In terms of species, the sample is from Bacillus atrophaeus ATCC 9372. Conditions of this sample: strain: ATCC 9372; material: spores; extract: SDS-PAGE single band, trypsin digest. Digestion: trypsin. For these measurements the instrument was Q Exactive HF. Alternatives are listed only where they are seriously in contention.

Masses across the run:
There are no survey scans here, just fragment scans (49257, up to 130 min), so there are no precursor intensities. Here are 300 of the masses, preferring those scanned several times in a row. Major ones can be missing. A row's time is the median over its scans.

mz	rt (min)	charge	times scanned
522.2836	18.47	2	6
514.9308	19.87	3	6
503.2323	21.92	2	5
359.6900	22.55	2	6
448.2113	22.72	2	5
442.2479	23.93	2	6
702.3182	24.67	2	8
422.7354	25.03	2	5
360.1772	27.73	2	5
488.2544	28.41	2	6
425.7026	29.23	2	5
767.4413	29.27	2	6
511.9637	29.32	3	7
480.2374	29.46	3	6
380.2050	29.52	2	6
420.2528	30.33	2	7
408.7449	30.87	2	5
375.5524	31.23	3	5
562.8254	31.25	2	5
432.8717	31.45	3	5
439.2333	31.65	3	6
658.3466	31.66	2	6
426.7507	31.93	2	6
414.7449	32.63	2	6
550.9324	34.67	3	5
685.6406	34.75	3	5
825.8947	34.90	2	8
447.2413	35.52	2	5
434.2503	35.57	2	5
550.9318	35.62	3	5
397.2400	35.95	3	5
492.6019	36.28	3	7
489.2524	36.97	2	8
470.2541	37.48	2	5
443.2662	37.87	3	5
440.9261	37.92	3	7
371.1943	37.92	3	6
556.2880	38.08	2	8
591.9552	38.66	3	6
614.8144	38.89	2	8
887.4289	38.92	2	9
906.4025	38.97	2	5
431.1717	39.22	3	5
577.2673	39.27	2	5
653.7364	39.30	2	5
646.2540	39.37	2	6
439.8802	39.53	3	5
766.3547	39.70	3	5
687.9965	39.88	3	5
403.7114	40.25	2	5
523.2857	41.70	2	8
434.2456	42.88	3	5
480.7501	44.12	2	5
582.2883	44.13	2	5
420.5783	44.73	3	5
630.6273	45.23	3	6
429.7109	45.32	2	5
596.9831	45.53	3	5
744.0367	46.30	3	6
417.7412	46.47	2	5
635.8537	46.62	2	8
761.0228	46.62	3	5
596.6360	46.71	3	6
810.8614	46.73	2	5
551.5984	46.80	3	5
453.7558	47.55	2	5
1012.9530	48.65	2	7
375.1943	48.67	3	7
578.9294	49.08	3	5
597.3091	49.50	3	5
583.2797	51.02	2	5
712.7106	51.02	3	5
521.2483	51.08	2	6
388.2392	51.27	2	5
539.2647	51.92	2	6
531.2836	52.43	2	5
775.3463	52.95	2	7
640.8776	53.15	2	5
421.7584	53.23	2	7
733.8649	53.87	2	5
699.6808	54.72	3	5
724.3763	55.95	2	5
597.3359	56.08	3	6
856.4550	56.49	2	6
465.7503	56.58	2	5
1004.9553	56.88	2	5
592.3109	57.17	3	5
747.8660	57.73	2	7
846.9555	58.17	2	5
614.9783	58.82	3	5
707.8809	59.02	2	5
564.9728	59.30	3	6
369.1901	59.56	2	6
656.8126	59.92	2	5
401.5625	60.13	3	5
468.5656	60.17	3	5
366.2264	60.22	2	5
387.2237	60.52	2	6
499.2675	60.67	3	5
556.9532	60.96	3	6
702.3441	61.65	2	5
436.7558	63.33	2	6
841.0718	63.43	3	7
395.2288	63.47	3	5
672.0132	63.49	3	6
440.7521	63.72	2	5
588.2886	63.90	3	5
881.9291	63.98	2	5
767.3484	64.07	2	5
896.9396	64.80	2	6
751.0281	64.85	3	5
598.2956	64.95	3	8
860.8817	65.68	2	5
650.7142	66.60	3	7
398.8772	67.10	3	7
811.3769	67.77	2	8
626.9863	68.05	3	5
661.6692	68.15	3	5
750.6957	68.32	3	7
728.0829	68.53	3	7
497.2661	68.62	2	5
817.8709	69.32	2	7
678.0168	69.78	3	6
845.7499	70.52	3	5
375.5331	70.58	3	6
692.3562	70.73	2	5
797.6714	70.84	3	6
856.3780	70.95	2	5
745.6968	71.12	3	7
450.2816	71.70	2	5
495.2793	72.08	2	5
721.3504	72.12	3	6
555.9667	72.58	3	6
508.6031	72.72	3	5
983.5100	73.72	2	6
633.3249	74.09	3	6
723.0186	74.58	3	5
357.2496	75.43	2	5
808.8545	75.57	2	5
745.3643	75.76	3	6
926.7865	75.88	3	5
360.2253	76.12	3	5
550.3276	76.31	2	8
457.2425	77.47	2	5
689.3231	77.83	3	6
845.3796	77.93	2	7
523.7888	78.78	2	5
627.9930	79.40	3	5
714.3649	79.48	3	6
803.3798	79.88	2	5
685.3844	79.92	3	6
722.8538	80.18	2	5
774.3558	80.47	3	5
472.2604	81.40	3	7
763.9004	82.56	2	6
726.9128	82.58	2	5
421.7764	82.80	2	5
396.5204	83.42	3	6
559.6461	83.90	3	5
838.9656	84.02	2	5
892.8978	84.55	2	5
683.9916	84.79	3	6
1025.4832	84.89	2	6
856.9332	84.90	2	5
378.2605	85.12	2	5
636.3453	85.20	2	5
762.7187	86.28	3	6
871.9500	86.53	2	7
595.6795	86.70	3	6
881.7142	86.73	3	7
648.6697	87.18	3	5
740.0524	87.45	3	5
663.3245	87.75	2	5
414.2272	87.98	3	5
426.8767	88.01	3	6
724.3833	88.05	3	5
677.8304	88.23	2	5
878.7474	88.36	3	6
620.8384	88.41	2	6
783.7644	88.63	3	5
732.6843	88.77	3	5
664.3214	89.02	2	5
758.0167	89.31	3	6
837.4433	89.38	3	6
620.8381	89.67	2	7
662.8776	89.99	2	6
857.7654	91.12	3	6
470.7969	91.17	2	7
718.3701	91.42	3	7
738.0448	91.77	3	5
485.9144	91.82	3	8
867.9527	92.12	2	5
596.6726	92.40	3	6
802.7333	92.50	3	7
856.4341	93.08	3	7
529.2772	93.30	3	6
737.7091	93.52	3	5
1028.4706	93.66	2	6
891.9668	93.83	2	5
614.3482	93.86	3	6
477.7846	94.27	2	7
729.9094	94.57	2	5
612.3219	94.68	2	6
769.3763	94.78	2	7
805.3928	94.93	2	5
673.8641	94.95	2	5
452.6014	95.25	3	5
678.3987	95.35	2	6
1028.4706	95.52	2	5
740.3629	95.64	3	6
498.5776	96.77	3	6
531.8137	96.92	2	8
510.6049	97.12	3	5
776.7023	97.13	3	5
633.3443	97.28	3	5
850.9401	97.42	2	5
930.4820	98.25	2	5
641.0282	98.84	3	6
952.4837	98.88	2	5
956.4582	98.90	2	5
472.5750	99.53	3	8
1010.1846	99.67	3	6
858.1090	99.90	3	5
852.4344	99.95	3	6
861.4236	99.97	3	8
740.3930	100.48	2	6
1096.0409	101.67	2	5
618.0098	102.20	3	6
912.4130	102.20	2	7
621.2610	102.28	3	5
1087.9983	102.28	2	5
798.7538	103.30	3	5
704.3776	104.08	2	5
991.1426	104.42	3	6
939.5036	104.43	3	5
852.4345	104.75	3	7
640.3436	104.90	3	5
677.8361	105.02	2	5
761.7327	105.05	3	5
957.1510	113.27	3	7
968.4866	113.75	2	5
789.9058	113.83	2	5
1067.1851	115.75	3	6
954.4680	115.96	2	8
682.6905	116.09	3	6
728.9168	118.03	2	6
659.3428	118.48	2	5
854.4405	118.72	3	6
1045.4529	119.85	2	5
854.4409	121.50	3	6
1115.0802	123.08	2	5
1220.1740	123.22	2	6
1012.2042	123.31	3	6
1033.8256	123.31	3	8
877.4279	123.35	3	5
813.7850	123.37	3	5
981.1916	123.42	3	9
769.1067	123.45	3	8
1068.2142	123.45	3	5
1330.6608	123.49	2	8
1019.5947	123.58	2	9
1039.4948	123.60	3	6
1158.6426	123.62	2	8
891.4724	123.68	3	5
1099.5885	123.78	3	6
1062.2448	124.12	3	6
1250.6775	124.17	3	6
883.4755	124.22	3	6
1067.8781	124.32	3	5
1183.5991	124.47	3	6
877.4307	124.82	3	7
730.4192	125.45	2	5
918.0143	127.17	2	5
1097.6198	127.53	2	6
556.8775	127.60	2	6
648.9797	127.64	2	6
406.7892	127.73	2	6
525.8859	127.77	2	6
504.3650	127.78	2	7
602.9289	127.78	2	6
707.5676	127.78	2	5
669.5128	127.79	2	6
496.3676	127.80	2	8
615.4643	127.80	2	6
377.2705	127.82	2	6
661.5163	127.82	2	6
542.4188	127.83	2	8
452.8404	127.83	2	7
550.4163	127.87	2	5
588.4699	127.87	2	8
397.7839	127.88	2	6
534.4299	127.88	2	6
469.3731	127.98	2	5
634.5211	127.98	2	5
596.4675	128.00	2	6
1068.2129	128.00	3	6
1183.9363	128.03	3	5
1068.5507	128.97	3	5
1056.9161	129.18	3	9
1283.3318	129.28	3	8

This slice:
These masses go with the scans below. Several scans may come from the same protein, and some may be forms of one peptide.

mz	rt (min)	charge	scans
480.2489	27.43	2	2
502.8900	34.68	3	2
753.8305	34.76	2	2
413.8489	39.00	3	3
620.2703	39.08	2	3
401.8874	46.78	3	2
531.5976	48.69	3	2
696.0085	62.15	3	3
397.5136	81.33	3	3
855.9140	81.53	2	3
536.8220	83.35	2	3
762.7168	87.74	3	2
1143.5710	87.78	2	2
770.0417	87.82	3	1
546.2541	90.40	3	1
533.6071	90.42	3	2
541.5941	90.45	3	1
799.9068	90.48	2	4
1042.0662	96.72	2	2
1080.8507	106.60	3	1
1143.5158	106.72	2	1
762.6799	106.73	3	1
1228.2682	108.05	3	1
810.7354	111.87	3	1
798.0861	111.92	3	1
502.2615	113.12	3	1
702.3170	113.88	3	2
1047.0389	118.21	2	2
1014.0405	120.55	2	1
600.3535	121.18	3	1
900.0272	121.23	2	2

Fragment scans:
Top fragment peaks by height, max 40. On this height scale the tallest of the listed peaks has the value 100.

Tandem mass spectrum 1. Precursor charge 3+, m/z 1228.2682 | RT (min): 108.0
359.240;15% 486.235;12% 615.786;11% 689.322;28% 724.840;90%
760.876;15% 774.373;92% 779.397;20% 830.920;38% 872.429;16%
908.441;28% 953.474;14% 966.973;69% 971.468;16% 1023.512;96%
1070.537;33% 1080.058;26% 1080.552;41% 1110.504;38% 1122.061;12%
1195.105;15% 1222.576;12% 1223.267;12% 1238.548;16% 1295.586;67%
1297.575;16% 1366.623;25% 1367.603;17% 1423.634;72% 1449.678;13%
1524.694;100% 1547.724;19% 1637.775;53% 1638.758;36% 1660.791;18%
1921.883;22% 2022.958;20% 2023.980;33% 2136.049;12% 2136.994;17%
Annotated peaks: 359.240 y3 +AIR, 779.397 y7, 908.441 y8 +E, 1110.504 y10 +SD, 1295.586 y12 +GQ, 1366.623 y13 +A, 1423.634 y14 +G, 1524.694 y15 +T, 1637.775 y16 +I, 2022.958 y20, 2136.049 y21 +I, 971.468 b8, 486.235 b8(2+), 1070.537 b9 +V, 615.786 b10(2+) +C(cam), 689.322 b11(2+) +F, 724.840 b12(2+) +A, 1547.724 b13 +V, 774.373 b13(2+), 830.920 b14(2+) +I, 966.973 b17(2+) +TGN, 1023.512 b18(2+) +L, 1080.058 b19(2+) +I, 872.429 b15-18(2+), 1122.061 b20-17(2+), 1080.552 b19(2+) isotope
Candidates, best first:
* RYGIEQSHVC(cam)FAVITGNLITGAGQSDEGAYEAIR: 99%
Source protein: Uncharacterized protein (BATR1942_03655, A0ABM5LV06)

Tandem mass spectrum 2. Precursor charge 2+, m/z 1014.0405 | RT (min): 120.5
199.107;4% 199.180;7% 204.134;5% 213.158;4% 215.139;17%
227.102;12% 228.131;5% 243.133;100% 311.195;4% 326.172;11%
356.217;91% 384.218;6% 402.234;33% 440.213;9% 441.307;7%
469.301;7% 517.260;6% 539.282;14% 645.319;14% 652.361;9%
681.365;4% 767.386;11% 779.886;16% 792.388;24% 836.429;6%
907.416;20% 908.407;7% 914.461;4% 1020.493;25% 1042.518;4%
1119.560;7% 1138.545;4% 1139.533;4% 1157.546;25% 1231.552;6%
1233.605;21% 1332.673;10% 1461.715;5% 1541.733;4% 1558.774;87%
Annotated peaks: 204.134 y2 +GK, 402.234 y4 +PT, 517.260 y5 +D, 645.319 y7 +GA, 792.388 y8 +F, 907.416 y9 +D, 1020.493 y10 +L, 1119.560 y11 +V, 1233.605 y12 +N, 1332.673 y13 +V, 1461.715 y14 +E, 1558.774 y15 +P, 779.886 y15(2+), 836.429 y16(2+) +L, 243.133 b2 +LE, 356.217 b3 +L, 469.301 b4 +L, 384.218 y4-18, 1541.733 y15-17, 215.139 a2, 441.307 a4, 199.107 internal PT, 213.158 internal VL, 227.102 internal PE, 326.172 internal PEV, 440.213 internal PEVN, 539.282 internal PEVNV, 652.361 internal PEVNVL
Candidates, best first:
* LELLPEVNVLDFGADPTGK: 99%
Source protein: Uncharacterized protein (BATR1942_03655, A0ABM5LV06)

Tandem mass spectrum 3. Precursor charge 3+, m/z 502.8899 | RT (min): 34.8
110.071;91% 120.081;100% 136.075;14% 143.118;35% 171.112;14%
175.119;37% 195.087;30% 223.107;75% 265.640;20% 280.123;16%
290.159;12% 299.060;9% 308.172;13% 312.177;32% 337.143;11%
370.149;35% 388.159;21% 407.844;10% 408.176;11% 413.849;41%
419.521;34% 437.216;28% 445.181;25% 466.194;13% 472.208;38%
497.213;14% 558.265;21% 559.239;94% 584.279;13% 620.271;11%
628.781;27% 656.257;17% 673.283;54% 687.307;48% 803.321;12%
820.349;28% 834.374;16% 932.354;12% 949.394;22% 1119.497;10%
Annotated peaks: 175.119 y1 +R, 312.177 y2 +H, 472.208 y3 +C(cam), 559.239 y4 +S, 280.123 y4(2+), 673.283 y5 +N, 337.143 y5(2+), 820.349 y6 +F, 949.394 y7 +E, 1119.497 y9 +GI, 628.781 y10(2+) +H, 419.521 y10(3+), 388.159 b3 +SYH, 445.181 b4 +G, 558.265 b5 +I, 687.307 b6 +E, 834.374 b7 +F, 656.257 y5-17, 803.321 y6-17, 620.271 y10-17(2+), 370.149 b3-18, 466.194 b8-17(2+), 223.107 a2, 497.213 precursor-17(3+), 143.118 internal GI-28, 171.112 internal GI, 195.087 internal HG, 308.172 internal HGI, 437.216 internal HGIE, 110.071 imm H, 120.081 imm F, 136.075 imm Y
Candidates, best first:
* SYHGIEFNSC(cam)HR: 99%
Source protein: Uncharacterized protein (BATR1942_03655, A0ABM5LV06)

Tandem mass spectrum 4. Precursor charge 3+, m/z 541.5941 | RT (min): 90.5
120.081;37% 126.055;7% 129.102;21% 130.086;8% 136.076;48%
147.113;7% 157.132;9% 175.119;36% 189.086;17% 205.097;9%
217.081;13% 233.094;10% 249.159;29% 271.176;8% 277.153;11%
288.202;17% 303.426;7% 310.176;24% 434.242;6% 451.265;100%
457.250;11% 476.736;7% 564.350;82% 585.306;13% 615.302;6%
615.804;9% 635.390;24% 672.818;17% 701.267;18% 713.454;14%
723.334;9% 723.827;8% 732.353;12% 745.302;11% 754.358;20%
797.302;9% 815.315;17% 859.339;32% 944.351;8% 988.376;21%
Annotated peaks: 175.119 y1 +R, 288.202 y2 +I, 451.265 y3 +Y, 564.350 y4 +I, 635.390 y5 +A, 277.153 b2 +IY, 745.302 b6, 859.339 b7 +N, 988.376 b8 +E, 271.176 y2-17, 434.242 y3-17, 249.159 a2, 136.076 imm Y
Candidates, best first:
* IYDTVENEAIYIR with an aluminium ion in place of three protons (+23.958 Da); the site is not settled: 90%
Source protein: Uncharacterized protein (BATR1942_03655, A0ABM5LV06)

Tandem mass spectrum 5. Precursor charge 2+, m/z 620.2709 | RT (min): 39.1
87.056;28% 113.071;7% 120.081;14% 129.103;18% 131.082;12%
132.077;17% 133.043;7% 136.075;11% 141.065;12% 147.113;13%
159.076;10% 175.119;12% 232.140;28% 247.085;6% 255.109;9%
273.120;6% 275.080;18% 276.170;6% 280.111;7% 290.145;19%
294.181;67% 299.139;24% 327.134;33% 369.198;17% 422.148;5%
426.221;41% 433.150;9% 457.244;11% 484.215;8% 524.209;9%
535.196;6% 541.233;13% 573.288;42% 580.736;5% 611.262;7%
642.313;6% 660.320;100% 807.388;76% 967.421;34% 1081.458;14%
Annotated peaks: 175.119 y1 +R, 232.140 y2 +G, 369.198 y3 +H, 426.221 y4 +G, 573.288 y5 +F, 660.320 y6 +S, 807.388 y7 +F, 967.421 y8 +C(cam), 484.215 y8(2+), 1081.458 y9 +N, 541.233 y9(2+), 159.076 b2 +GT, 273.120 b3 +N, 433.150 b4 +C(cam), 642.313 y6-18, 141.065 b2-18, 255.109 b3-18, 524.209 b10-18(2+), 131.082 a2, 611.262 precursor-18(2+), 247.085 internal NC(cam)-28, 275.080 internal NC(cam), 422.148 internal NC(cam)F, 87.056 imm N, 120.081 imm F, 133.043 imm C(cam)
Candidates, best first:
* GTNC(cam)FSFGHGR: 99%
Source protein: Uncharacterized protein (BATR1942_03655, A0ABM5LV06)

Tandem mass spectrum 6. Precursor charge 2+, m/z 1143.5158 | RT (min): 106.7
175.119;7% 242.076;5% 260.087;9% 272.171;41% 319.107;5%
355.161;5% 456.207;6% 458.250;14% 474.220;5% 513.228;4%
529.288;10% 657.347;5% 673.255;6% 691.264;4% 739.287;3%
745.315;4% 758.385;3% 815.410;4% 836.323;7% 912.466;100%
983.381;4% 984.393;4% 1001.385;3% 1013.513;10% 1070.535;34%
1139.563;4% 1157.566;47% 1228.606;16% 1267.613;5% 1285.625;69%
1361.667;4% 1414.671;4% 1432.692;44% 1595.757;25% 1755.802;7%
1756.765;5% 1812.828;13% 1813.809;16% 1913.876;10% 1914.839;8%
Annotated peaks: 175.119 y1 +R, 272.171 y2 +P, 458.250 y3 +W, 529.288 y4 +A, 657.347 y5 +Q, 815.410 y7 +GT, 912.466 y8 +P, 1013.513 y9 +T, 1070.535 y10 +G, 1157.566 y11 +S, 1228.606 y12 +A, 1285.625 y13 +G, 1432.692 y14 +F, 1595.757 y15 +Y, 1755.802 y16 +C(cam), 260.087 b3 +DGS, 474.220 b5 +IT, 691.264 b7 +GC(cam), 1139.563 y11-18, 1267.613 y13-18, 1414.671 y14-18, 242.076 b3-18, 355.161 b4-18, 456.207 b5-18, 513.228 b6-18, 673.255 b7-18, 836.323 b8-18, 319.107 internal TGC(cam)
Candidates, best first:
* DGSITGC(cam)YFGASGTPGTQAWPR: 99%
Source protein: Uncharacterized protein (BATR1942_03655, A0ABM5LV06)

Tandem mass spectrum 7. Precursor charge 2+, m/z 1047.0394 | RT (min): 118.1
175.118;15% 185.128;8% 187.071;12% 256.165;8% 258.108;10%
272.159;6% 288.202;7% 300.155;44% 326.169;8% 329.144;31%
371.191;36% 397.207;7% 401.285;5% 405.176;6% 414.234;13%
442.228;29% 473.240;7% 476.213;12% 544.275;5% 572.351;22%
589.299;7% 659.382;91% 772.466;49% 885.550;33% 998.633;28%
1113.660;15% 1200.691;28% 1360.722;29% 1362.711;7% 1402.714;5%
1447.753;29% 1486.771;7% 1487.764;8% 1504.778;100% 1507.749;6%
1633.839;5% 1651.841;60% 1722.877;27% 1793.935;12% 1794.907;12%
Annotated peaks: 175.118 y1 +R, 288.202 y2 +I, 401.285 y3 +L, 572.351 y5 +GN, 659.382 y6 +S, 772.466 y7 +I, 885.550 y8 +L, 998.633 y9 +L, 1113.660 y10 +D, 1200.691 y11 +S, 1360.722 y12 +C(cam), 1447.753 y13 +S, 1504.778 y14 +G, 1651.841 y15 +F, 1722.877 y16 +A, 187.071 b2 +DA, 300.155 b3 +I, 371.191 b4 +A, 442.228 b5 +A, 589.299 b6 +F, 1486.771 y14-18, 1633.839 y15-18, 272.159 a3, 414.234 a5, 185.128 internal AI, 256.165 internal AIA, 1487.764 y14-18 isotope
Candidates, best first:
* DAIAAFGSC(cam)SDLLISGNLIR: 99%
Source protein: Uncharacterized protein (BATR1942_03655, A0ABM5LV06)

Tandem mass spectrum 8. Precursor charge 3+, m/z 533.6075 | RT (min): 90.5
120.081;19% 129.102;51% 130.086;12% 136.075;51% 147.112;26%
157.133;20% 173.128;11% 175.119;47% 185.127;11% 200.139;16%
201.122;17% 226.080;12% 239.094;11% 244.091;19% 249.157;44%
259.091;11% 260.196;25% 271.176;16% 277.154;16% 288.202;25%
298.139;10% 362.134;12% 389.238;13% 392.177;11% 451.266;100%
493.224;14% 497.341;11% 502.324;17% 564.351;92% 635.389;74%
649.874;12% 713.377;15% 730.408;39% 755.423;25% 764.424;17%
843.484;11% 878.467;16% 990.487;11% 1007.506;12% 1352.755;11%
Against scan 4, the neutral mass is about 23.96 Da lighter. Recurring here: that scan's b2, y1, y2, y3, y4 and y5.
Annotated peaks: 175.119 y1 +R, 288.202 y2 +I, 451.266 y3 +Y, 564.351 y4 +I, 635.389 y5 +A, 764.424 y6 +E, 878.467 y7 +N, 1007.506 y8 +E, 277.154 b2 +IY, 392.177 b3 +D, 493.224 b4 +T, 271.176 y2-17, 990.487 y8-17, 249.157 a2, 157.133 internal AI-28, 173.128 internal TV-28, 185.127 internal AI, 201.122 internal TV, 226.080 internal EN-18, 244.091 internal EN, 136.075 imm Y
Candidates, best first:
* IYDTVENEAIYIR: 99%
Source protein: Uncharacterized protein (BATR1942_03655, A0ABM5LV06)

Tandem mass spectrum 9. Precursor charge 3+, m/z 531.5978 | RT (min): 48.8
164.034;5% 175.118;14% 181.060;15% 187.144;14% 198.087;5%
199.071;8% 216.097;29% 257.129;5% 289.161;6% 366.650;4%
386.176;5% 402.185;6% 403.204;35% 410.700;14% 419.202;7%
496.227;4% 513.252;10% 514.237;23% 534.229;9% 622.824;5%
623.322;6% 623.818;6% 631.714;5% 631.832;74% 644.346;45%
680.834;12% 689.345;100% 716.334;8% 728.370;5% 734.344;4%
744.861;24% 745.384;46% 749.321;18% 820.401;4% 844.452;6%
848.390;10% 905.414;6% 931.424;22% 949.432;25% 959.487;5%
Annotated peaks: 175.118 y1 +R, 289.161 y2 +N, 403.204 y3 +N, 644.346 y5 +IQ, 745.384 y6 +T, 844.452 y7 +V, 959.487 y8 +D, 631.832 y10(2+) +FR, 689.345 y11(2+) +D, 216.097 b2 +SQ, 749.321 b6, 848.390 b7 +V, 949.432 b8 +T, 386.176 y3-17, 513.252 y4-18, 514.237 y4-17, 728.370 y6-17, 622.824 y10-18(2+), 623.322 y10-17(2+), 680.834 y11-17(2+), 744.861 y12-17(2+), 198.087 b2-18, 199.071 b2-17, 366.650 b6-17(2+), 931.424 b8-18, 419.202 internal DFR, 534.229 internal DFRD, 623.818 y10-17(2+) isotope
Candidates, best first:
* SQDFRDVTIQNNR: 99%
Source protein: Uncharacterized protein (BATR1942_03655, A0ABM5LV06)

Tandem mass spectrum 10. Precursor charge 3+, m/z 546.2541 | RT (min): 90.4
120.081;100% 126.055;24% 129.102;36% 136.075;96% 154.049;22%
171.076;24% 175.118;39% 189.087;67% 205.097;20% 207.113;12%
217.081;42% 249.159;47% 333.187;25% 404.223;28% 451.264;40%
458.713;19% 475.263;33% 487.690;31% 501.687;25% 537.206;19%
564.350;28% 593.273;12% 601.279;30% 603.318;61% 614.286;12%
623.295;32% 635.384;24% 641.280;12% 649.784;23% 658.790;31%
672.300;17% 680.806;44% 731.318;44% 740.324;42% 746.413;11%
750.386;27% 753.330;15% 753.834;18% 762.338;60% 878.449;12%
Compared with scan 8, the neutral mass is about 37.94 Da heavier. Recurring here: scan 8's y1, y3, y4 and y5.
Annotated peaks: 175.118 y1 +R, 451.264 y3 +YI, 564.350 y4 +I, 635.384 y5 +A, 623.295 y10(2+), 680.806 y11(2+) +D, 762.338 y12(2+) +Y, 746.413 y6-18, 614.286 y10-18(2+), 672.300 y11-17(2+), 753.330 y12-18(2+), 249.159 a2, 136.075 imm Y, 753.834 y12-18(2+) isotope
Candidates, best first:
* IYDTVENEAIYIR plus a calcium ion in place of two protons (+37.947 Da), site not determined: 90%
Source protein: Uncharacterized protein (BATR1942_03655, A0ABM5LV06)

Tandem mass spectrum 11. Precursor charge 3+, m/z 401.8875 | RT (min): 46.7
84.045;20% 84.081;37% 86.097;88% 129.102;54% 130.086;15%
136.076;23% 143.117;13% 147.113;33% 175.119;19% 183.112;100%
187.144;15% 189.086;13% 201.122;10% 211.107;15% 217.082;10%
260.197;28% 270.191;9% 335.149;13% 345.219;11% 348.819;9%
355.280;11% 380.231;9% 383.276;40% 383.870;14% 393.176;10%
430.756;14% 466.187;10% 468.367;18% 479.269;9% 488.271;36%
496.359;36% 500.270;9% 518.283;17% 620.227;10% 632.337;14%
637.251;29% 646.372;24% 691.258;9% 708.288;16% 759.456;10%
Annotated peaks: 175.119 y1 +R, 335.149 y2 +C(cam), 466.187 y3 +M, 637.251 y5 +GN, 708.288 y6 +A, 270.191 b2 +RI, 383.276 b3 +L, 496.359 b4 +I, 620.227 y5-17, 691.258 y6-17, 355.280 a3, 468.367 a4, 86.097 imm L/I
Candidates, best first:
* RILIAGNMC(cam)R: 98%
Source protein: Uncharacterized protein (BATR1942_03655, A0ABM5LV06)

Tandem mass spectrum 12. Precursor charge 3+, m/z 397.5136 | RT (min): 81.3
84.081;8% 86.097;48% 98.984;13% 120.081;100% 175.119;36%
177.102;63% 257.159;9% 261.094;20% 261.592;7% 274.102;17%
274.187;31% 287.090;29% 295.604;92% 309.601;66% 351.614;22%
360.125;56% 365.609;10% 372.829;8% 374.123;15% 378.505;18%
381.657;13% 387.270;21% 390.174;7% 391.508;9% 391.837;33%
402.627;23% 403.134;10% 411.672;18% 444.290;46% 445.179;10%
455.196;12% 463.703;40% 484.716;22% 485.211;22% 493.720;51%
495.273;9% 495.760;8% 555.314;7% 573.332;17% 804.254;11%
Annotated peaks: 175.119 y1 +R, 274.187 y2 +V, 387.270 y3 +I, 444.290 y4 +G, 493.720 y8(2+), 378.505 y9(3+) +F, 804.254 b7, 257.159 y2-17, 411.672 y7-17(2+), 484.716 y8-18(2+), 485.211 y8-17(2+), 177.102 a2, 391.508 precursor-18(3+), 391.837 precursor-17(3+), 86.097 imm L/I, 120.081 imm F
Candidates, best first:
* GFFNNEGIVR with a calcium ion in place of two protons (+37.947 Da); the site is not settled: 90%
Source protein: Uncharacterized protein (BATR1942_03655, A0ABM5LV06)

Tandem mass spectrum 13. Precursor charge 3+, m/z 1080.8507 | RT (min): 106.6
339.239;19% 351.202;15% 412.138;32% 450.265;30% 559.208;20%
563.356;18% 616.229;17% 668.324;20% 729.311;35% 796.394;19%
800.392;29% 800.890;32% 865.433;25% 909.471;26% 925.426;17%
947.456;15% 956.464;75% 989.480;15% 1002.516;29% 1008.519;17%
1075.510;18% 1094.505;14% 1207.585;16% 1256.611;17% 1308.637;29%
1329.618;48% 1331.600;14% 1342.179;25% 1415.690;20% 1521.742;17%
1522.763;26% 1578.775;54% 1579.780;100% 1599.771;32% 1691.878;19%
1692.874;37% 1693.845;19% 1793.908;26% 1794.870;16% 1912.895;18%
Annotated peaks: 865.433 y7, 1094.505 y9 +ND, 1207.585 y10 +L, 1308.637 y11 +T, 1599.771 y14 +PGH, 800.392 y14(2+), 956.464 y17(2+) +PTN, 1256.611 y23(2+), 412.138 b3 +NC(cam)H, 559.208 b4 +F, 616.229 b5 +G, 729.311 b6 +I, 1329.618 b12, 947.456 y17-18(2+), 925.426 b8-18, 800.890 y14(2+) isotope
Candidates, best first:
* NC(cam)HFGITISAIDPTNPGHTLNDNFEQLSK: 90%
Source protein: Uncharacterized protein (BATR1942_03655, A0ABM5LV06)

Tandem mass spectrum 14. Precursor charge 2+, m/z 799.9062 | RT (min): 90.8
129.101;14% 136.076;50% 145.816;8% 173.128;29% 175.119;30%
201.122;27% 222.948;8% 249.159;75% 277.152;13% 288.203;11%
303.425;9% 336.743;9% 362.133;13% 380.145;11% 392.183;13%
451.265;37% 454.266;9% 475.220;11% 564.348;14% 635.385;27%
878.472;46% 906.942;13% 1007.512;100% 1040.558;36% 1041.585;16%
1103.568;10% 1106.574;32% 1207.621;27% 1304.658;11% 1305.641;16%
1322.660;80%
The same neutral mass as scan 8, at another charge and at about the same time. Shared peaks include that scan's b3, y1, y2, y3, y4, y5, y7 and y8.
Annotated peaks: 175.119 y1 +R, 288.203 y2 +I, 451.265 y3 +Y, 564.348 y4 +I, 635.385 y5 +A, 878.472 y7 +NE, 1007.512 y8 +E, 1106.574 y9 +V, 1207.621 y10 +T, 1322.660 y11 +D, 277.152 b2 +IY, 392.183 b3 +D, 1304.658 y11-18, 1305.641 y11-17, 475.220 b4-18, 249.159 a2, 173.128 internal TV-28, 201.122 internal TV, 362.133 internal YDT-18, 380.145 internal YDT, 136.076 imm Y
Candidates, best first:
* IYDTVENEAIYIR: 99%
Source protein: Uncharacterized protein (BATR1942_03655, A0ABM5LV06)

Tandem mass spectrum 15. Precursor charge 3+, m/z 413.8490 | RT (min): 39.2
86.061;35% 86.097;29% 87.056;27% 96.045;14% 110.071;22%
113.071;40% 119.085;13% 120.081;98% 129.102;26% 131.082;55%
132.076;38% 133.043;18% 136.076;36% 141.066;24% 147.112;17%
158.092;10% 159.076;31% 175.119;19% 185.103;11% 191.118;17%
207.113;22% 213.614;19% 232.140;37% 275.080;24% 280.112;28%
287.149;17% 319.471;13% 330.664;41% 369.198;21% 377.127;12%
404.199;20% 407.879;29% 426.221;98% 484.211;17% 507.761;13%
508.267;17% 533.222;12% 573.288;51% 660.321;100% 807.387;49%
The same neutral mass as scan 5, at another charge and at about the same time. Shared peaks include scan 5's y1, y2, y3, y4, y5, y6, y7 and y8(2+).
Annotated peaks: 175.119 y1 +R, 232.140 y2 +G, 369.198 y3 +H, 185.103 y3(2+), 426.221 y4 +G, 213.614 y4(2+), 573.288 y5 +F, 287.149 y5(2+), 660.321 y6 +S, 330.664 y6(2+), 807.387 y7 +F, 404.199 y7(2+), 484.211 y8(2+) +C(cam), 159.076 b2 +GT, 158.092 y1-17, 141.066 b2-18, 131.082 a2, 275.080 internal NC(cam), 87.056 imm N, 110.071 imm H, 120.081 imm F, 133.043 imm C(cam)
Candidates, best first:
* GTNC(cam)FSFGHGR: 99%
Source protein: Uncharacterized protein (BATR1942_03655, A0ABM5LV06)

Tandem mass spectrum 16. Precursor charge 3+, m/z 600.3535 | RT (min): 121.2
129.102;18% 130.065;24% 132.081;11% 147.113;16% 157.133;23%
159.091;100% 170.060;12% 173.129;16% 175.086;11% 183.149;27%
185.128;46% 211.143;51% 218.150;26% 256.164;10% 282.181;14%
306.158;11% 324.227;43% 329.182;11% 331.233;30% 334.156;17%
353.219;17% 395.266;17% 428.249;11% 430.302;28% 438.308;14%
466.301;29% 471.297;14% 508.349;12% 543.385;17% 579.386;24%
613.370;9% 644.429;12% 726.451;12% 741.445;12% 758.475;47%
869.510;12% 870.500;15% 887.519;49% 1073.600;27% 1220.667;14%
Annotated peaks: 147.113 y1 +K, 218.150 y2 +A, 331.233 y3 +I, 430.302 y4 +V, 543.385 y5 +L, 644.429 y6 +T, 758.475 y7 +N, 887.519 y8 +E, 1073.600 y9 +W, 1220.667 y10 +F, 185.128 b2 +LA, 256.164 b3 +A, 353.219 b4 +P, 466.301 b5 +L, 579.386 b6 +I, 726.451 b7 +F, 129.102 y1-18, 741.445 y7-17, 869.510 y8-18, 157.133 a2, 438.308 a5, 183.149 internal PL-28, 211.143 internal PL, 282.181 internal APL, 306.158 internal FW-28, 324.227 internal PLI, 329.182 internal NTL, 334.156 internal FW, 395.266 internal APLI, 428.249 internal NTLV, 471.297 internal PLIF, 159.091 imm W
Candidates, best first:
* LAAPLIFWENTLVIAK: 99%
Source protein: Uncharacterized protein (BATR1942_03655, A0ABM5LV06)

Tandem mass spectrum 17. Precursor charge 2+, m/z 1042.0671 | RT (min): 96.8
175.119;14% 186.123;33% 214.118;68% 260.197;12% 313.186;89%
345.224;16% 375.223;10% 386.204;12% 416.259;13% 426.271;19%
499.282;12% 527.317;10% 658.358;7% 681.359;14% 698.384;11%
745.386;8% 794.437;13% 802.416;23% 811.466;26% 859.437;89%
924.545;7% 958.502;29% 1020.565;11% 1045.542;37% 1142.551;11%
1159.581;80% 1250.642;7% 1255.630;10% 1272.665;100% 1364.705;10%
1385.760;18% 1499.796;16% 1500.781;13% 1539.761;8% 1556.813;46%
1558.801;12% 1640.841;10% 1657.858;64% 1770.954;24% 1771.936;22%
Annotated peaks: 175.119 y1 +R, 345.224 y3 +GI, 416.259 y4 +A, 658.358 y6 +NQ, 745.386 y7 +S, 802.416 y8 +G, 859.437 y9 +G, 958.502 y10 +V, 1045.542 y11 +S, 1159.581 y12 +N, 1272.665 y13 +I, 1385.760 y14 +I, 1499.796 y15 +N, 1556.813 y16 +G, 1657.858 y17 +T, 1770.954 y18 +I, 214.118 b2 +NV, 313.186 b3 +V, 426.271 b4 +I, 527.317 b5 +T, 698.384 b7 +GN, 811.466 b8 +I, 924.545 b9 +I, 1142.551 y12-17, 1255.630 y13-17, 1640.841 y17-17, 681.359 b7-17, 794.437 b8-17, 186.123 a2, 386.204 internal ITGN
Candidates, best first:
* NVVITGNIINSVGGSNQAGIR: 99%
Source protein: Uncharacterized protein (BATR1942_03655, A0ABM5LV06)

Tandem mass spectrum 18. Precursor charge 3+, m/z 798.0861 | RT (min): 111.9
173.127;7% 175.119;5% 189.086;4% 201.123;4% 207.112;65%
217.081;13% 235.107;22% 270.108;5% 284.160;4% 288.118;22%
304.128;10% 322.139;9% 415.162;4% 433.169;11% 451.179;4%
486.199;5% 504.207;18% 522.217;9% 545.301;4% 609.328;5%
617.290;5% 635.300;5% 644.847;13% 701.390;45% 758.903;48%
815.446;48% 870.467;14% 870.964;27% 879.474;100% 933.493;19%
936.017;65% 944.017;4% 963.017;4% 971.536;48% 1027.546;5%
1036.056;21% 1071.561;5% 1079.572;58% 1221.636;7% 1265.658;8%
Annotated peaks: 175.119 y1 +R, 933.493 y9, 545.301 y10(2+) +R, 609.328 y11(2+) +Q, 644.847 y12(2+) +A, 701.390 y13(2+) +L, 758.903 y14(2+) +D, 815.446 y15(2+) +I, 879.474 y16(2+) +Q, 936.017 y17(2+) +I, 971.536 y18(2+) +A, 1036.056 y19(2+) +E, 1079.572 y20(2+) +S, 235.107 b2 +SF, 322.139 b3 +S, 451.179 b4 +E, 522.217 b5 +A, 635.300 b6 +I, 870.467 y16-18(2+), 870.964 y16-17(2+), 963.017 y18-17(2+), 1027.546 y19-17(2+), 304.128 b3-18, 433.169 b4-18, 504.207 b5-18, 617.290 b6-18, 207.112 a2, 189.086 internal SE-28, 217.081 internal SE, 270.108 internal SEA-18, 288.118 internal SEA
Candidates, best first:
* SFSEAIQIDLAQRPGVFGPFGR: 99%
Source protein: Uncharacterized protein (BATR1942_03655, A0ABM5LV06)

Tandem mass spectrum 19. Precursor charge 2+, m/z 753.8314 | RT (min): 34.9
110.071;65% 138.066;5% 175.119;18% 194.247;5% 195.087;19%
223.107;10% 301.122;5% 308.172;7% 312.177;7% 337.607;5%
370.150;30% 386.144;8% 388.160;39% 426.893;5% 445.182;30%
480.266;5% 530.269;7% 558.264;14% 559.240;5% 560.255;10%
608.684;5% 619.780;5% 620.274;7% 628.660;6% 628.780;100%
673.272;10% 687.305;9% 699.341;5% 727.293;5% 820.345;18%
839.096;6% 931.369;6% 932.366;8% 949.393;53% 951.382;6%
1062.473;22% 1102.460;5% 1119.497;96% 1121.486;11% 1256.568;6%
The same neutral mass as scan 3, in a different charge state and at about the same time. The peaks in common include scan 3's y1, y2, y4, y5, y6, y7, y9 and y10(2+).
Annotated peaks: 175.119 y1 +R, 312.177 y2 +H, 559.240 y4 +SC(cam), 673.272 y5 +N, 820.345 y6 +F, 949.393 y7 +E, 1062.473 y8 +I, 1119.497 y9 +G, 560.255 y9(2+), 1256.568 y10 +H, 628.780 y10(2+), 388.160 b3 +SYH, 445.182 b4 +G, 558.264 b5 +I, 687.305 b6 +E, 931.369 y7-18, 932.366 y7-17, 1102.460 y9-17, 619.780 y10-18(2+), 620.274 y10-17(2+), 370.150 b3-18, 223.107 a2, 530.269 a5, 195.087 internal HG, 308.172 internal HGI, 110.071 imm H
Candidates, best first:
* SYHGIEFNSC(cam)HR: 99%
Source protein: Uncharacterized protein (BATR1942_03655, A0ABM5LV06)

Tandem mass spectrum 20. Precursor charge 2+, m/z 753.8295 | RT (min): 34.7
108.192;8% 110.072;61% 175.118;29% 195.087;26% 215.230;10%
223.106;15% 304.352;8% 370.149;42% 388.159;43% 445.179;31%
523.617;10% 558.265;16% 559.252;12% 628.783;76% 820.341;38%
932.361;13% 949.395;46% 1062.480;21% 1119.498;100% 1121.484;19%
The same neutral mass as scan 3, in a different charge state and at about the same time. Recurring here: scan 3's b4, b5, y1, y4, y6, y7, y9 and y10(2+).
Annotated peaks: 175.118 y1 +R, 559.252 y4 +SC(cam)H, 820.341 y6 +FN, 949.395 y7 +E, 1062.480 y8 +I, 1119.498 y9 +G, 628.783 y10(2+) +H, 388.159 b3 +SYH, 445.179 b4 +G, 558.265 b5 +I, 932.361 y7-17, 370.149 b3-18, 223.106 a2, 195.087 internal HG, 110.072 imm H
Candidates, best first:
* SYHGIEFNSC(cam)HR: 99%
Source protein: Uncharacterized protein (BATR1942_03655, A0ABM5LV06)

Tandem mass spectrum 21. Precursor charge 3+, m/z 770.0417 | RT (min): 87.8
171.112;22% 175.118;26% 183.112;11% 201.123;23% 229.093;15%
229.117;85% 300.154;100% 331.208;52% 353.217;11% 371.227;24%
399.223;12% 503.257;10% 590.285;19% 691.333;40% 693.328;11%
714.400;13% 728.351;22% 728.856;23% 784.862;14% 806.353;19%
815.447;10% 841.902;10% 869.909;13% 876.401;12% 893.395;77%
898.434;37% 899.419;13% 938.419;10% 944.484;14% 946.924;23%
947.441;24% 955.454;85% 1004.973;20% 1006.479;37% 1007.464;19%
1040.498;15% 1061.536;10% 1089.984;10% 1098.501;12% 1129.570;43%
Annotated peaks: nothing assigned
Candidates, best first: none found

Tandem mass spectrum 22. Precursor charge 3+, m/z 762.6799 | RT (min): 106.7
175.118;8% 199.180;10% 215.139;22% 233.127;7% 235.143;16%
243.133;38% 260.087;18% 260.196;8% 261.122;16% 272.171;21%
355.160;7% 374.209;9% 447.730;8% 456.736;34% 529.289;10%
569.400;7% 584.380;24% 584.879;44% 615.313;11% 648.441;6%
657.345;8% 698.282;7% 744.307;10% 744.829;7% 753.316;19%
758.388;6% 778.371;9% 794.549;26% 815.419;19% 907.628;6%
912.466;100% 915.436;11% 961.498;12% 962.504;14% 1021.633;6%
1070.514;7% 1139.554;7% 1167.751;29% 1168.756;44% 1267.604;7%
Same neutral mass as scan 6, in a different charge state and at about the same time. Shared peaks include scan 6's b3, y1, y2, y4, y5, y7 and y8.
Annotated peaks: 175.118 y1 +R, 272.171 y2 +P, 529.289 y4 +AW, 657.345 y5 +Q, 758.388 y6 +T, 815.419 y7 +G, 912.466 y8 +P, 456.736 y8(2+), 260.087 b3 +DGS, 447.730 y8-18(2+), 1139.554 y11-18, 1267.604 y13-18, 355.160 b4-18
Candidates, best first:
* DGSITGC(cam)YFGASGTPGTQAWPR: 90%
Source protein: Uncharacterized protein (BATR1942_03655, A0ABM5LV06)

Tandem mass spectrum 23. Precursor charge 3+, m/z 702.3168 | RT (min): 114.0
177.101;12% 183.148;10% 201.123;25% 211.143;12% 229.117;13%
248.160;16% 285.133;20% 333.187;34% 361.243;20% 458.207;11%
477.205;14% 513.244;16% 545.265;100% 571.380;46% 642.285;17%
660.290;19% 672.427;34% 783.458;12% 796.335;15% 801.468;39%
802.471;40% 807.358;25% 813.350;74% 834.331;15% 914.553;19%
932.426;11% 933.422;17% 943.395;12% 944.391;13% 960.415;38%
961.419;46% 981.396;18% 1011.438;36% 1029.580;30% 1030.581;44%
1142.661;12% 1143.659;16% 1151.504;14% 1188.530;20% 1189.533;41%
Annotated peaks: 333.187 y3 +GTR, 545.265 y5 +PD, 660.290 y6 +D, 807.358 y7 +F, 1011.438 y9 +GF, 834.331 b7, 981.396 b8 +F, 1151.504 b10 +LG, 642.285 y6-18, 177.101 a2
Candidates, best first:
* FGAFHC(cam)NFLGFFDPDGTR: 90%
Source protein: Uncharacterized protein (BATR1942_03655, A0ABM5LV06)
Looks chimeric with: HFLDENGFLDIETPILTK (3+), giving 248.160 y2, 285.133 b2, 361.243 y3, 513.244 b4, 571.380 y5, 672.427 y6, 801.468 y7, 813.350 b7, 914.553 y8, 960.415 b8, 1029.580 y9, 1142.661 y10, 1188.530 b10

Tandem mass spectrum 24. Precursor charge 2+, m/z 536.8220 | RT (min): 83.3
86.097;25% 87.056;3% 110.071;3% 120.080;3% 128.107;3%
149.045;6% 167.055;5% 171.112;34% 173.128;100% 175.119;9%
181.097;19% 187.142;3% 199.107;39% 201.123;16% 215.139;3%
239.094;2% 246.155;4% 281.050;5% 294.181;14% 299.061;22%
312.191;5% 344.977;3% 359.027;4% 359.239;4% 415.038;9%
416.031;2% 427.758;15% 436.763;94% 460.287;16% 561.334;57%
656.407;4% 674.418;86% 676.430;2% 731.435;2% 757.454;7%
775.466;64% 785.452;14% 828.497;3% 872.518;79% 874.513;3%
Annotated peaks: 175.119 y1 +R, 246.155 y2 +A, 359.239 y3 +L, 460.287 y4 +T, 561.334 y5 +T, 674.418 y6 +L, 775.466 y7 +T, 872.518 y8 +P, 436.763 y8(2+), 201.123 b2 +SI, 656.407 y6-18, 757.454 y7-18, 427.758 y8-18(2+), 173.128 a2, 171.112 internal PT-28, 181.097 internal PT-18, 187.142 internal TL-28, 199.107 internal PT, 215.139 internal TL, 294.181 internal IPT-18, 312.191 internal IPT, 86.097 imm L/I
Candidates, best first:
* SIPTLTTLAR: 99%
Source protein: Uncharacterized protein (BATR1942_03655, A0ABM5LV06)

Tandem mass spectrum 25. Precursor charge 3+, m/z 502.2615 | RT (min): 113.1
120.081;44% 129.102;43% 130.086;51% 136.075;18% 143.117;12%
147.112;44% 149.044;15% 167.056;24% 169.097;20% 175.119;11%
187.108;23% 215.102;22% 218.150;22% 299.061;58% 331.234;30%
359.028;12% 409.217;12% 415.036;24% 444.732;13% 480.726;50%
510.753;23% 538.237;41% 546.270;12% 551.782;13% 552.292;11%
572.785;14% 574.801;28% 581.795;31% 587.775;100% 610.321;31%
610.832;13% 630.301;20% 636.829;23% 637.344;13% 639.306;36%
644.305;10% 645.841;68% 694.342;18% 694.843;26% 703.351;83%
Annotated peaks: 147.112 y1 +K, 218.150 y2 +A, 331.234 y3 +L, 574.801 y11(2+), 610.321 y12(2+) +A, 645.841 y13(2+) +A, 703.351 y14(2+) +D, 215.102 b2 +VD, 129.102 y1-18, 130.086 y1-17, 636.829 y13-18(2+), 694.342 y14-18(2+), 694.843 y14-17(2+), 187.108 a2, 169.097 internal AP
Candidates, best first:
* VDAAPAIQAALDLAK plus a calcium ion in place of two protons (+37.947 Da), site not determined: 90%
Source protein: Uncharacterized protein (BATR1942_03655, A0ABM5LV06)

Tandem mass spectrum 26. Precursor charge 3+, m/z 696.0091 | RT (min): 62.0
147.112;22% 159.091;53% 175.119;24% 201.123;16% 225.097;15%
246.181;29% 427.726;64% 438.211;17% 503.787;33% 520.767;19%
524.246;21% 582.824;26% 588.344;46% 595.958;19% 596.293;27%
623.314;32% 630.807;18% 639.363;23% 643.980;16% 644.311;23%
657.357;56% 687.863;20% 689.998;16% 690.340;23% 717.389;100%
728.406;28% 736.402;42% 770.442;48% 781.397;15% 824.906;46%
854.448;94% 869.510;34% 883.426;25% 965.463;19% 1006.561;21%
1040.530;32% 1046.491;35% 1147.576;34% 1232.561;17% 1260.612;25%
Annotated peaks: 175.119 y1 +R, 588.344 y5, 717.389 y6 +E, 854.448 y7 +H, 427.726 y7(2+), 1040.530 y8 +W, 520.767 y8(2+), 1260.612 y10 +GY, 630.807 y10(2+), 781.397 y13(2+) +STI, 824.906 y14(2+) +S, 965.463 y17(2+) +GSH, 643.980 y17(3+), 438.211 b5, 883.426 b10, 1046.491 b11 +Y, 1232.561 b12 +W, 689.998 precursor-18(3+), 201.123 internal IS, 225.097 internal SH, 159.091 imm W, 644.311 y17(3+) isotope
Candidates, best first:
* GVGSHSSTIGYWHENISVR: 99%
Source protein: Uncharacterized protein (BATR1942_03655, A0ABM5LV06)

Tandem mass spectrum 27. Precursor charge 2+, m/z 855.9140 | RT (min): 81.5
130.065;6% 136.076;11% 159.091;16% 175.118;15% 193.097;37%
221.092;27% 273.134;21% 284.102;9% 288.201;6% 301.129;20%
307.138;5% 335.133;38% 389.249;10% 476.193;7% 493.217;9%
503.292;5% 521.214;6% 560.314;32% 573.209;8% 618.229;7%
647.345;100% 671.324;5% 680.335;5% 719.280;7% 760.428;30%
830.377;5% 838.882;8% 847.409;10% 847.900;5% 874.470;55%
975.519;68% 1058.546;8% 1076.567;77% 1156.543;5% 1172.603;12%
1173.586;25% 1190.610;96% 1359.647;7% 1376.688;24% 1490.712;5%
Annotated peaks: 175.118 y1 +R, 288.201 y2 +L, 389.249 y3 +T, 503.292 y4 +N, 560.314 y5 +G, 647.345 y6 +S, 760.428 y7 +I, 874.470 y8 +N, 975.519 y9 +T, 1076.567 y10 +T, 1190.610 y11 +N, 1376.688 y12 +W, 221.092 b2 +GY, 335.133 b3 +N, 521.214 b4 +W, 1058.546 y10-18, 1172.603 y11-18, 1173.586 y11-17, 680.335 y12-17(2+), 618.229 b5-17, 719.280 b6-17, 193.097 a2, 307.138 a3, 493.217 a4, 273.134 internal NW-28, 301.129 internal NW, 136.076 imm Y, 159.091 imm W
Candidates, best first:
* GYNWNTTNISGNTLR: 99%
Source protein: Uncharacterized protein (BATR1942_03655, A0ABM5LV06)

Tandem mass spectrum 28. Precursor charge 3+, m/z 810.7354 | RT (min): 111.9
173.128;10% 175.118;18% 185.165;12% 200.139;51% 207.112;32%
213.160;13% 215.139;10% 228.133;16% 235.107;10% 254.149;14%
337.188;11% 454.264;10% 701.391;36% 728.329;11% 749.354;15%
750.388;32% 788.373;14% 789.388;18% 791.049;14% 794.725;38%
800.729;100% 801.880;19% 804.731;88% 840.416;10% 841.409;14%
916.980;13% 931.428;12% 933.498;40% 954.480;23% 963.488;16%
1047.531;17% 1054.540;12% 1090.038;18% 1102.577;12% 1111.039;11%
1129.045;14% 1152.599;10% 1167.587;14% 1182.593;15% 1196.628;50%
Annotated peaks: 175.118 y1 +R, 933.498 y9, 701.391 y13(2+), 235.107 b2 +SF, 749.354 b13(2+), 750.388 y14-17(2+), 1090.038 y20-17(2+), 207.112 a2, 804.731 precursor-18(3+), 254.149 internal PGV
Candidates, best first:
* SFSEAIQIDLAQRPGVFGPFGR with a calcium ion in place of two protons (+37.947 Da); the site is not settled: 25%
* another sequence or form: 75%
Source protein: Uncharacterized protein (BATR1942_03655, A0ABM5LV06), if the peptide is right

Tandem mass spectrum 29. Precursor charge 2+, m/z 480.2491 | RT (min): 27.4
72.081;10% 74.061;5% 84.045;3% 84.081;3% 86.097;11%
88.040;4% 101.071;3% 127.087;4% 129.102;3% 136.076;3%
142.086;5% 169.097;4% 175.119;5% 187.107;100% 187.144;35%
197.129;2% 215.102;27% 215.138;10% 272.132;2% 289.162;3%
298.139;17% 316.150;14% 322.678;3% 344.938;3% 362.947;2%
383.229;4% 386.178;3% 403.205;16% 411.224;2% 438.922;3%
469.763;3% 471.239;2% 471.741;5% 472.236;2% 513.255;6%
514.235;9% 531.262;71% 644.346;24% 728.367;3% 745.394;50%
Relative to scan 9, the neutral mass is about 633.29 Da lighter. The peaks in common include that scan's y1, y2, y3, y5 and y6. Shifted by that mass: scan 9's b7 to 215.102 (b2 here), b8 to 316.150 (b3 here).
Annotated peaks: 175.119 y1 +R, 289.162 y2 +N, 403.205 y3 +N, 531.262 y4 +Q, 644.346 y5 +I, 322.678 y5(2+), 745.394 y6 +T, 215.102 b2 +DV, 316.150 b3 +T, 272.132 y2-17, 386.178 y3-17, 513.255 y4-18, 514.235 y4-17, 728.367 y6-17, 298.139 b3-18, 411.224 b4-18, 88.040 a1, 187.107 a2, 471.239 precursor-18(2+), 187.144 internal TI-28, 197.129 internal TI-18, 215.138 internal TI, 72.081 imm V, 74.061 imm T, 84.045 imm Q-17, 86.097 imm L/I, 101.071 imm Q
Candidates, best first:
* DVTIQNNR: 99%
Source protein: Uncharacterized protein (BATR1942_03655, A0ABM5LV06)

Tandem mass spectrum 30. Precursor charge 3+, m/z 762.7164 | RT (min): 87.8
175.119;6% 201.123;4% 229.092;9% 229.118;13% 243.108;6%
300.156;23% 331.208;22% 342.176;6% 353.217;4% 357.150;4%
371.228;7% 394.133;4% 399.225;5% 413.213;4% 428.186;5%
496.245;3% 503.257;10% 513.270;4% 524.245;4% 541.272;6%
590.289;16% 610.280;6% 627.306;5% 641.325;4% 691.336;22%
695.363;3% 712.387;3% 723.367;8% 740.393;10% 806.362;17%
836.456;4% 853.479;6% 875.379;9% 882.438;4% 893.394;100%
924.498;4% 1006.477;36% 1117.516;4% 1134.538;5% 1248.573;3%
Annotated peaks: 175.119 y1 +R, 331.208 y3 +GV, 503.257 y5 +GD, 590.289 y6 +S, 691.336 y7 +T, 806.362 y8 +D, 893.394 y9 +S, 1006.477 y10 +I, 1134.538 y11 +Q, 1248.573 y12 +N, 229.118 b2 +LD, 300.156 b3 +A, 399.225 b4 +V, 513.270 b5 +N, 627.306 b7 +GG, 740.393 b8 +I, 853.479 b9 +I, 875.379 y9-18, 1117.516 y11-17, 610.280 b7-17, 723.367 b8-17, 836.456 b9-17, 201.123 a2, 371.228 a4, 229.092 internal NN, 243.108 internal NQ, 342.176 internal AVNG, 357.150 internal NNQ, 413.213 internal IANN, 428.186 internal ANNQ
Candidates, best first:
* LDAVNGGIIANNQISDTSGDGVR: 99%
Source protein: Uncharacterized protein (BATR1942_03655, A0ABM5LV06)

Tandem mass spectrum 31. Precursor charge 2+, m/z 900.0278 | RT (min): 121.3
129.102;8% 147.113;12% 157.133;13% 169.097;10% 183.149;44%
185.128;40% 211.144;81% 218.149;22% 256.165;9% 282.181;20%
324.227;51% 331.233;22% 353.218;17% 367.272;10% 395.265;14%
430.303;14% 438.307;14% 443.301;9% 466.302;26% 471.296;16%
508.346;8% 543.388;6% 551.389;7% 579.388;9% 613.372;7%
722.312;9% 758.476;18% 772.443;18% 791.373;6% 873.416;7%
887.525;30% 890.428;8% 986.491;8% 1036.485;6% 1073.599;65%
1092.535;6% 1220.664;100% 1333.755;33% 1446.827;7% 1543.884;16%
The same neutral mass as scan 16, in a different charge state and at about the same time. Shared peaks include scan 16's y2, y3, y4, y5, y7, y8, y9 and y10.
Annotated peaks: 147.113 y1 +K, 218.149 y2 +A, 331.233 y3 +I, 430.303 y4 +V, 543.388 y5 +L, 758.476 y7 +NT, 887.525 y8 +E, 1073.599 y9 +W, 1220.664 y10 +F, 1333.755 y11 +I, 1446.827 y12 +L, 1543.884 y13 +P, 772.443 y13(2+), 185.128 b2 +LA, 256.165 b3 +A, 353.218 b4 +P, 466.302 b5 +L, 579.388 b6 +I, 129.102 y1-18, 157.133 a2, 438.307 a5, 551.389 a6, 169.097 internal AP, 183.149 internal PL-28, 211.144 internal PL, 282.181 internal APL, 324.227 internal PLI, 395.265 internal APLI, 471.296 internal PLIF
Candidates, best first:
* LAAPLIFWENTLVIAK: 99%
Source protein: Uncharacterized protein (BATR1942_03655, A0ABM5LV06)

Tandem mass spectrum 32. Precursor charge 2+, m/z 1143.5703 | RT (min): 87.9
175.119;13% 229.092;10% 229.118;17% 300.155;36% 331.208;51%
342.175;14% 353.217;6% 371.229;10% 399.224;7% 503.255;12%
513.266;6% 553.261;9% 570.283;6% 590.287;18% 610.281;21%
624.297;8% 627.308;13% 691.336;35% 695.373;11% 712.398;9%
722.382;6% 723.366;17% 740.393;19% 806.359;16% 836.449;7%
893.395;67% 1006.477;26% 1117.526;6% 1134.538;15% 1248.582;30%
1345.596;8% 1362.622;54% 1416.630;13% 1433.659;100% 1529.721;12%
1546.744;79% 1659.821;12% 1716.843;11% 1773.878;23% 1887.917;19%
Same neutral mass as scan 30, in a different charge state and at about the same time. Shared peaks include that scan's y5, y6, y7, y8, y9, y10, y11 and y12.
Annotated peaks: 175.119 y1 +R, 331.208 y3 +GV, 503.255 y5 +GD, 590.287 y6 +S, 691.336 y7 +T, 806.359 y8 +D, 893.395 y9 +S, 1006.477 y10 +I, 1134.538 y11 +Q, 1248.582 y12 +N, 1362.622 y13 +N, 1433.659 y14 +A, 1546.744 y15 +I, 1659.821 y16 +I, 1716.843 y17 +G, 1773.878 y18 +G, 1887.917 y19 +N, 229.118 b2 +LD, 300.155 b3 +A, 399.224 b4 +V, 513.266 b5 +N, 570.283 b6 +G, 627.308 b7 +G, 740.393 b8 +I, 1345.596 y13-17, 1416.630 y14-17, 1529.721 y15-17, 553.261 b6-17, 610.281 b7-17, 722.382 b8-18, 723.366 b8-17, 836.449 b9-17, 371.229 a4, 712.398 a8, 229.092 internal NN, 342.175 internal AVNG
Candidates, best first:
* LDAVNGGIIANNQISDTSGDGVR: 99%
Source protein: Uncharacterized protein (BATR1942_03655, A0ABM5LV06)

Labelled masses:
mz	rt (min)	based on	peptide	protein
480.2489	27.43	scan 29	DVTIQNNR	Uncharacterized protein (A0ABM5LV06)
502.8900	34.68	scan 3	SYHGIEFNSC(cam)HR	Uncharacterized protein (A0ABM5LV06)
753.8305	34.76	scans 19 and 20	SYHGIEFNSC(cam)HR	Uncharacterized protein (A0ABM5LV06)
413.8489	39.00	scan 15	GTNC(cam)FSFGHGR	Uncharacterized protein (A0ABM5LV06)
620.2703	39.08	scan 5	GTNC(cam)FSFGHGR	Uncharacterized protein (A0ABM5LV06)
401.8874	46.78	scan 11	RILIAGNMC(cam)R	Uncharacterized protein (A0ABM5LV06)
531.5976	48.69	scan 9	SQDFRDVTIQNNR	Uncharacterized protein (A0ABM5LV06)
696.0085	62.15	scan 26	GVGSHSSTIGYWHENISVR	Uncharacterized protein (A0ABM5LV06)
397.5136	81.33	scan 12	GFFNNEGIVR plus a calcium ion in place of two protons (+37.947 Da), site not determined	Uncharacterized protein (A0ABM5LV06)
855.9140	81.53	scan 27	GYNWNTTNISGNTLR	Uncharacterized protein (A0ABM5LV06)
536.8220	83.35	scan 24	SIPTLTTLAR	Uncharacterized protein (A0ABM5LV06)
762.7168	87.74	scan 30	LDAVNGGIIANNQISDTSGDGVR	Uncharacterized protein (A0ABM5LV06)
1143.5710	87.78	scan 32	LDAVNGGIIANNQISDTSGDGVR	Uncharacterized protein (A0ABM5LV06)
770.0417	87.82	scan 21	unassigned	-
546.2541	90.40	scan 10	IYDTVENEAIYIR and a calcium ion in place of two protons (+37.947 Da), position not fixed by the fragments	Uncharacterized protein (A0ABM5LV06)
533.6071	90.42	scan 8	IYDTVENEAIYIR	Uncharacterized protein (A0ABM5LV06)
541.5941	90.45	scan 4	IYDTVENEAIYIR, carrying an aluminium ion in place of three protons (+23.958 Da) at an undetermined site	Uncharacterized protein (A0ABM5LV06)
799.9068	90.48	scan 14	IYDTVENEAIYIR	Uncharacterized protein (A0ABM5LV06)
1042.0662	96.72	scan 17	NVVITGNIINSVGGSNQAGIR	Uncharacterized protein (A0ABM5LV06)
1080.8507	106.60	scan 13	NC(cam)HFGITISAIDPTNPGHTLNDNFEQLSK	Uncharacterized protein (A0ABM5LV06)
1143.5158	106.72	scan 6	DGSITGC(cam)YFGASGTPGTQAWPR	Uncharacterized protein (A0ABM5LV06)
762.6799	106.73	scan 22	DGSITGC(cam)YFGASGTPGTQAWPR	Uncharacterized protein (A0ABM5LV06)
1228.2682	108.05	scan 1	RYGIEQSHVC(cam)FAVITGNLITGAGQSDEGAYEAIR	Uncharacterized protein (A0ABM5LV06)
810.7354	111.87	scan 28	SFSEAIQIDLAQRPGVFGPFGR and a calcium ion in place of two protons (+37.947 Da), position not fixed by the fragments (only a guess)	Uncharacterized protein (A0ABM5LV06), if the peptide is right
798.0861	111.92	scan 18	SFSEAIQIDLAQRPGVFGPFGR	Uncharacterized protein (A0ABM5LV06)
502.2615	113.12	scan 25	VDAAPAIQAALDLAK + a calcium ion in place of two protons (+37.947 Da) (site open)	Uncharacterized protein (A0ABM5LV06)
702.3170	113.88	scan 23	FGAFHC(cam)NFLGFFDPDGTR	Uncharacterized protein (A0ABM5LV06)
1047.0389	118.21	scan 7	DAIAAFGSC(cam)SDLLISGNLIR	Uncharacterized protein (A0ABM5LV06)
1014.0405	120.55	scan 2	LELLPEVNVLDFGADPTGK	Uncharacterized protein (A0ABM5LV06)
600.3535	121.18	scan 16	LAAPLIFWENTLVIAK	Uncharacterized protein (A0ABM5LV06)
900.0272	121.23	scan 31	LAAPLIFWENTLVIAK	Uncharacterized protein (A0ABM5LV06)

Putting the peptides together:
- Scans 1, 2, 3, 4, 5, 6, 7, 8, 9, 10, 11, 12, 13, 14, 15, 16, 17, 18, 19, 20, 22, 23, 24, 25, 26, 27, 29, 30, 31 and 32: 21 peptides of Uncharacterized protein (BATR1942_03655, A0ABM5LV06). These scans cover residues 117-150, 167-182, 230-240, 254-305, 313-353, 367-490, 511-530, 534-567 and 574-593 of its 636 residues. Scan 28 may belong here too.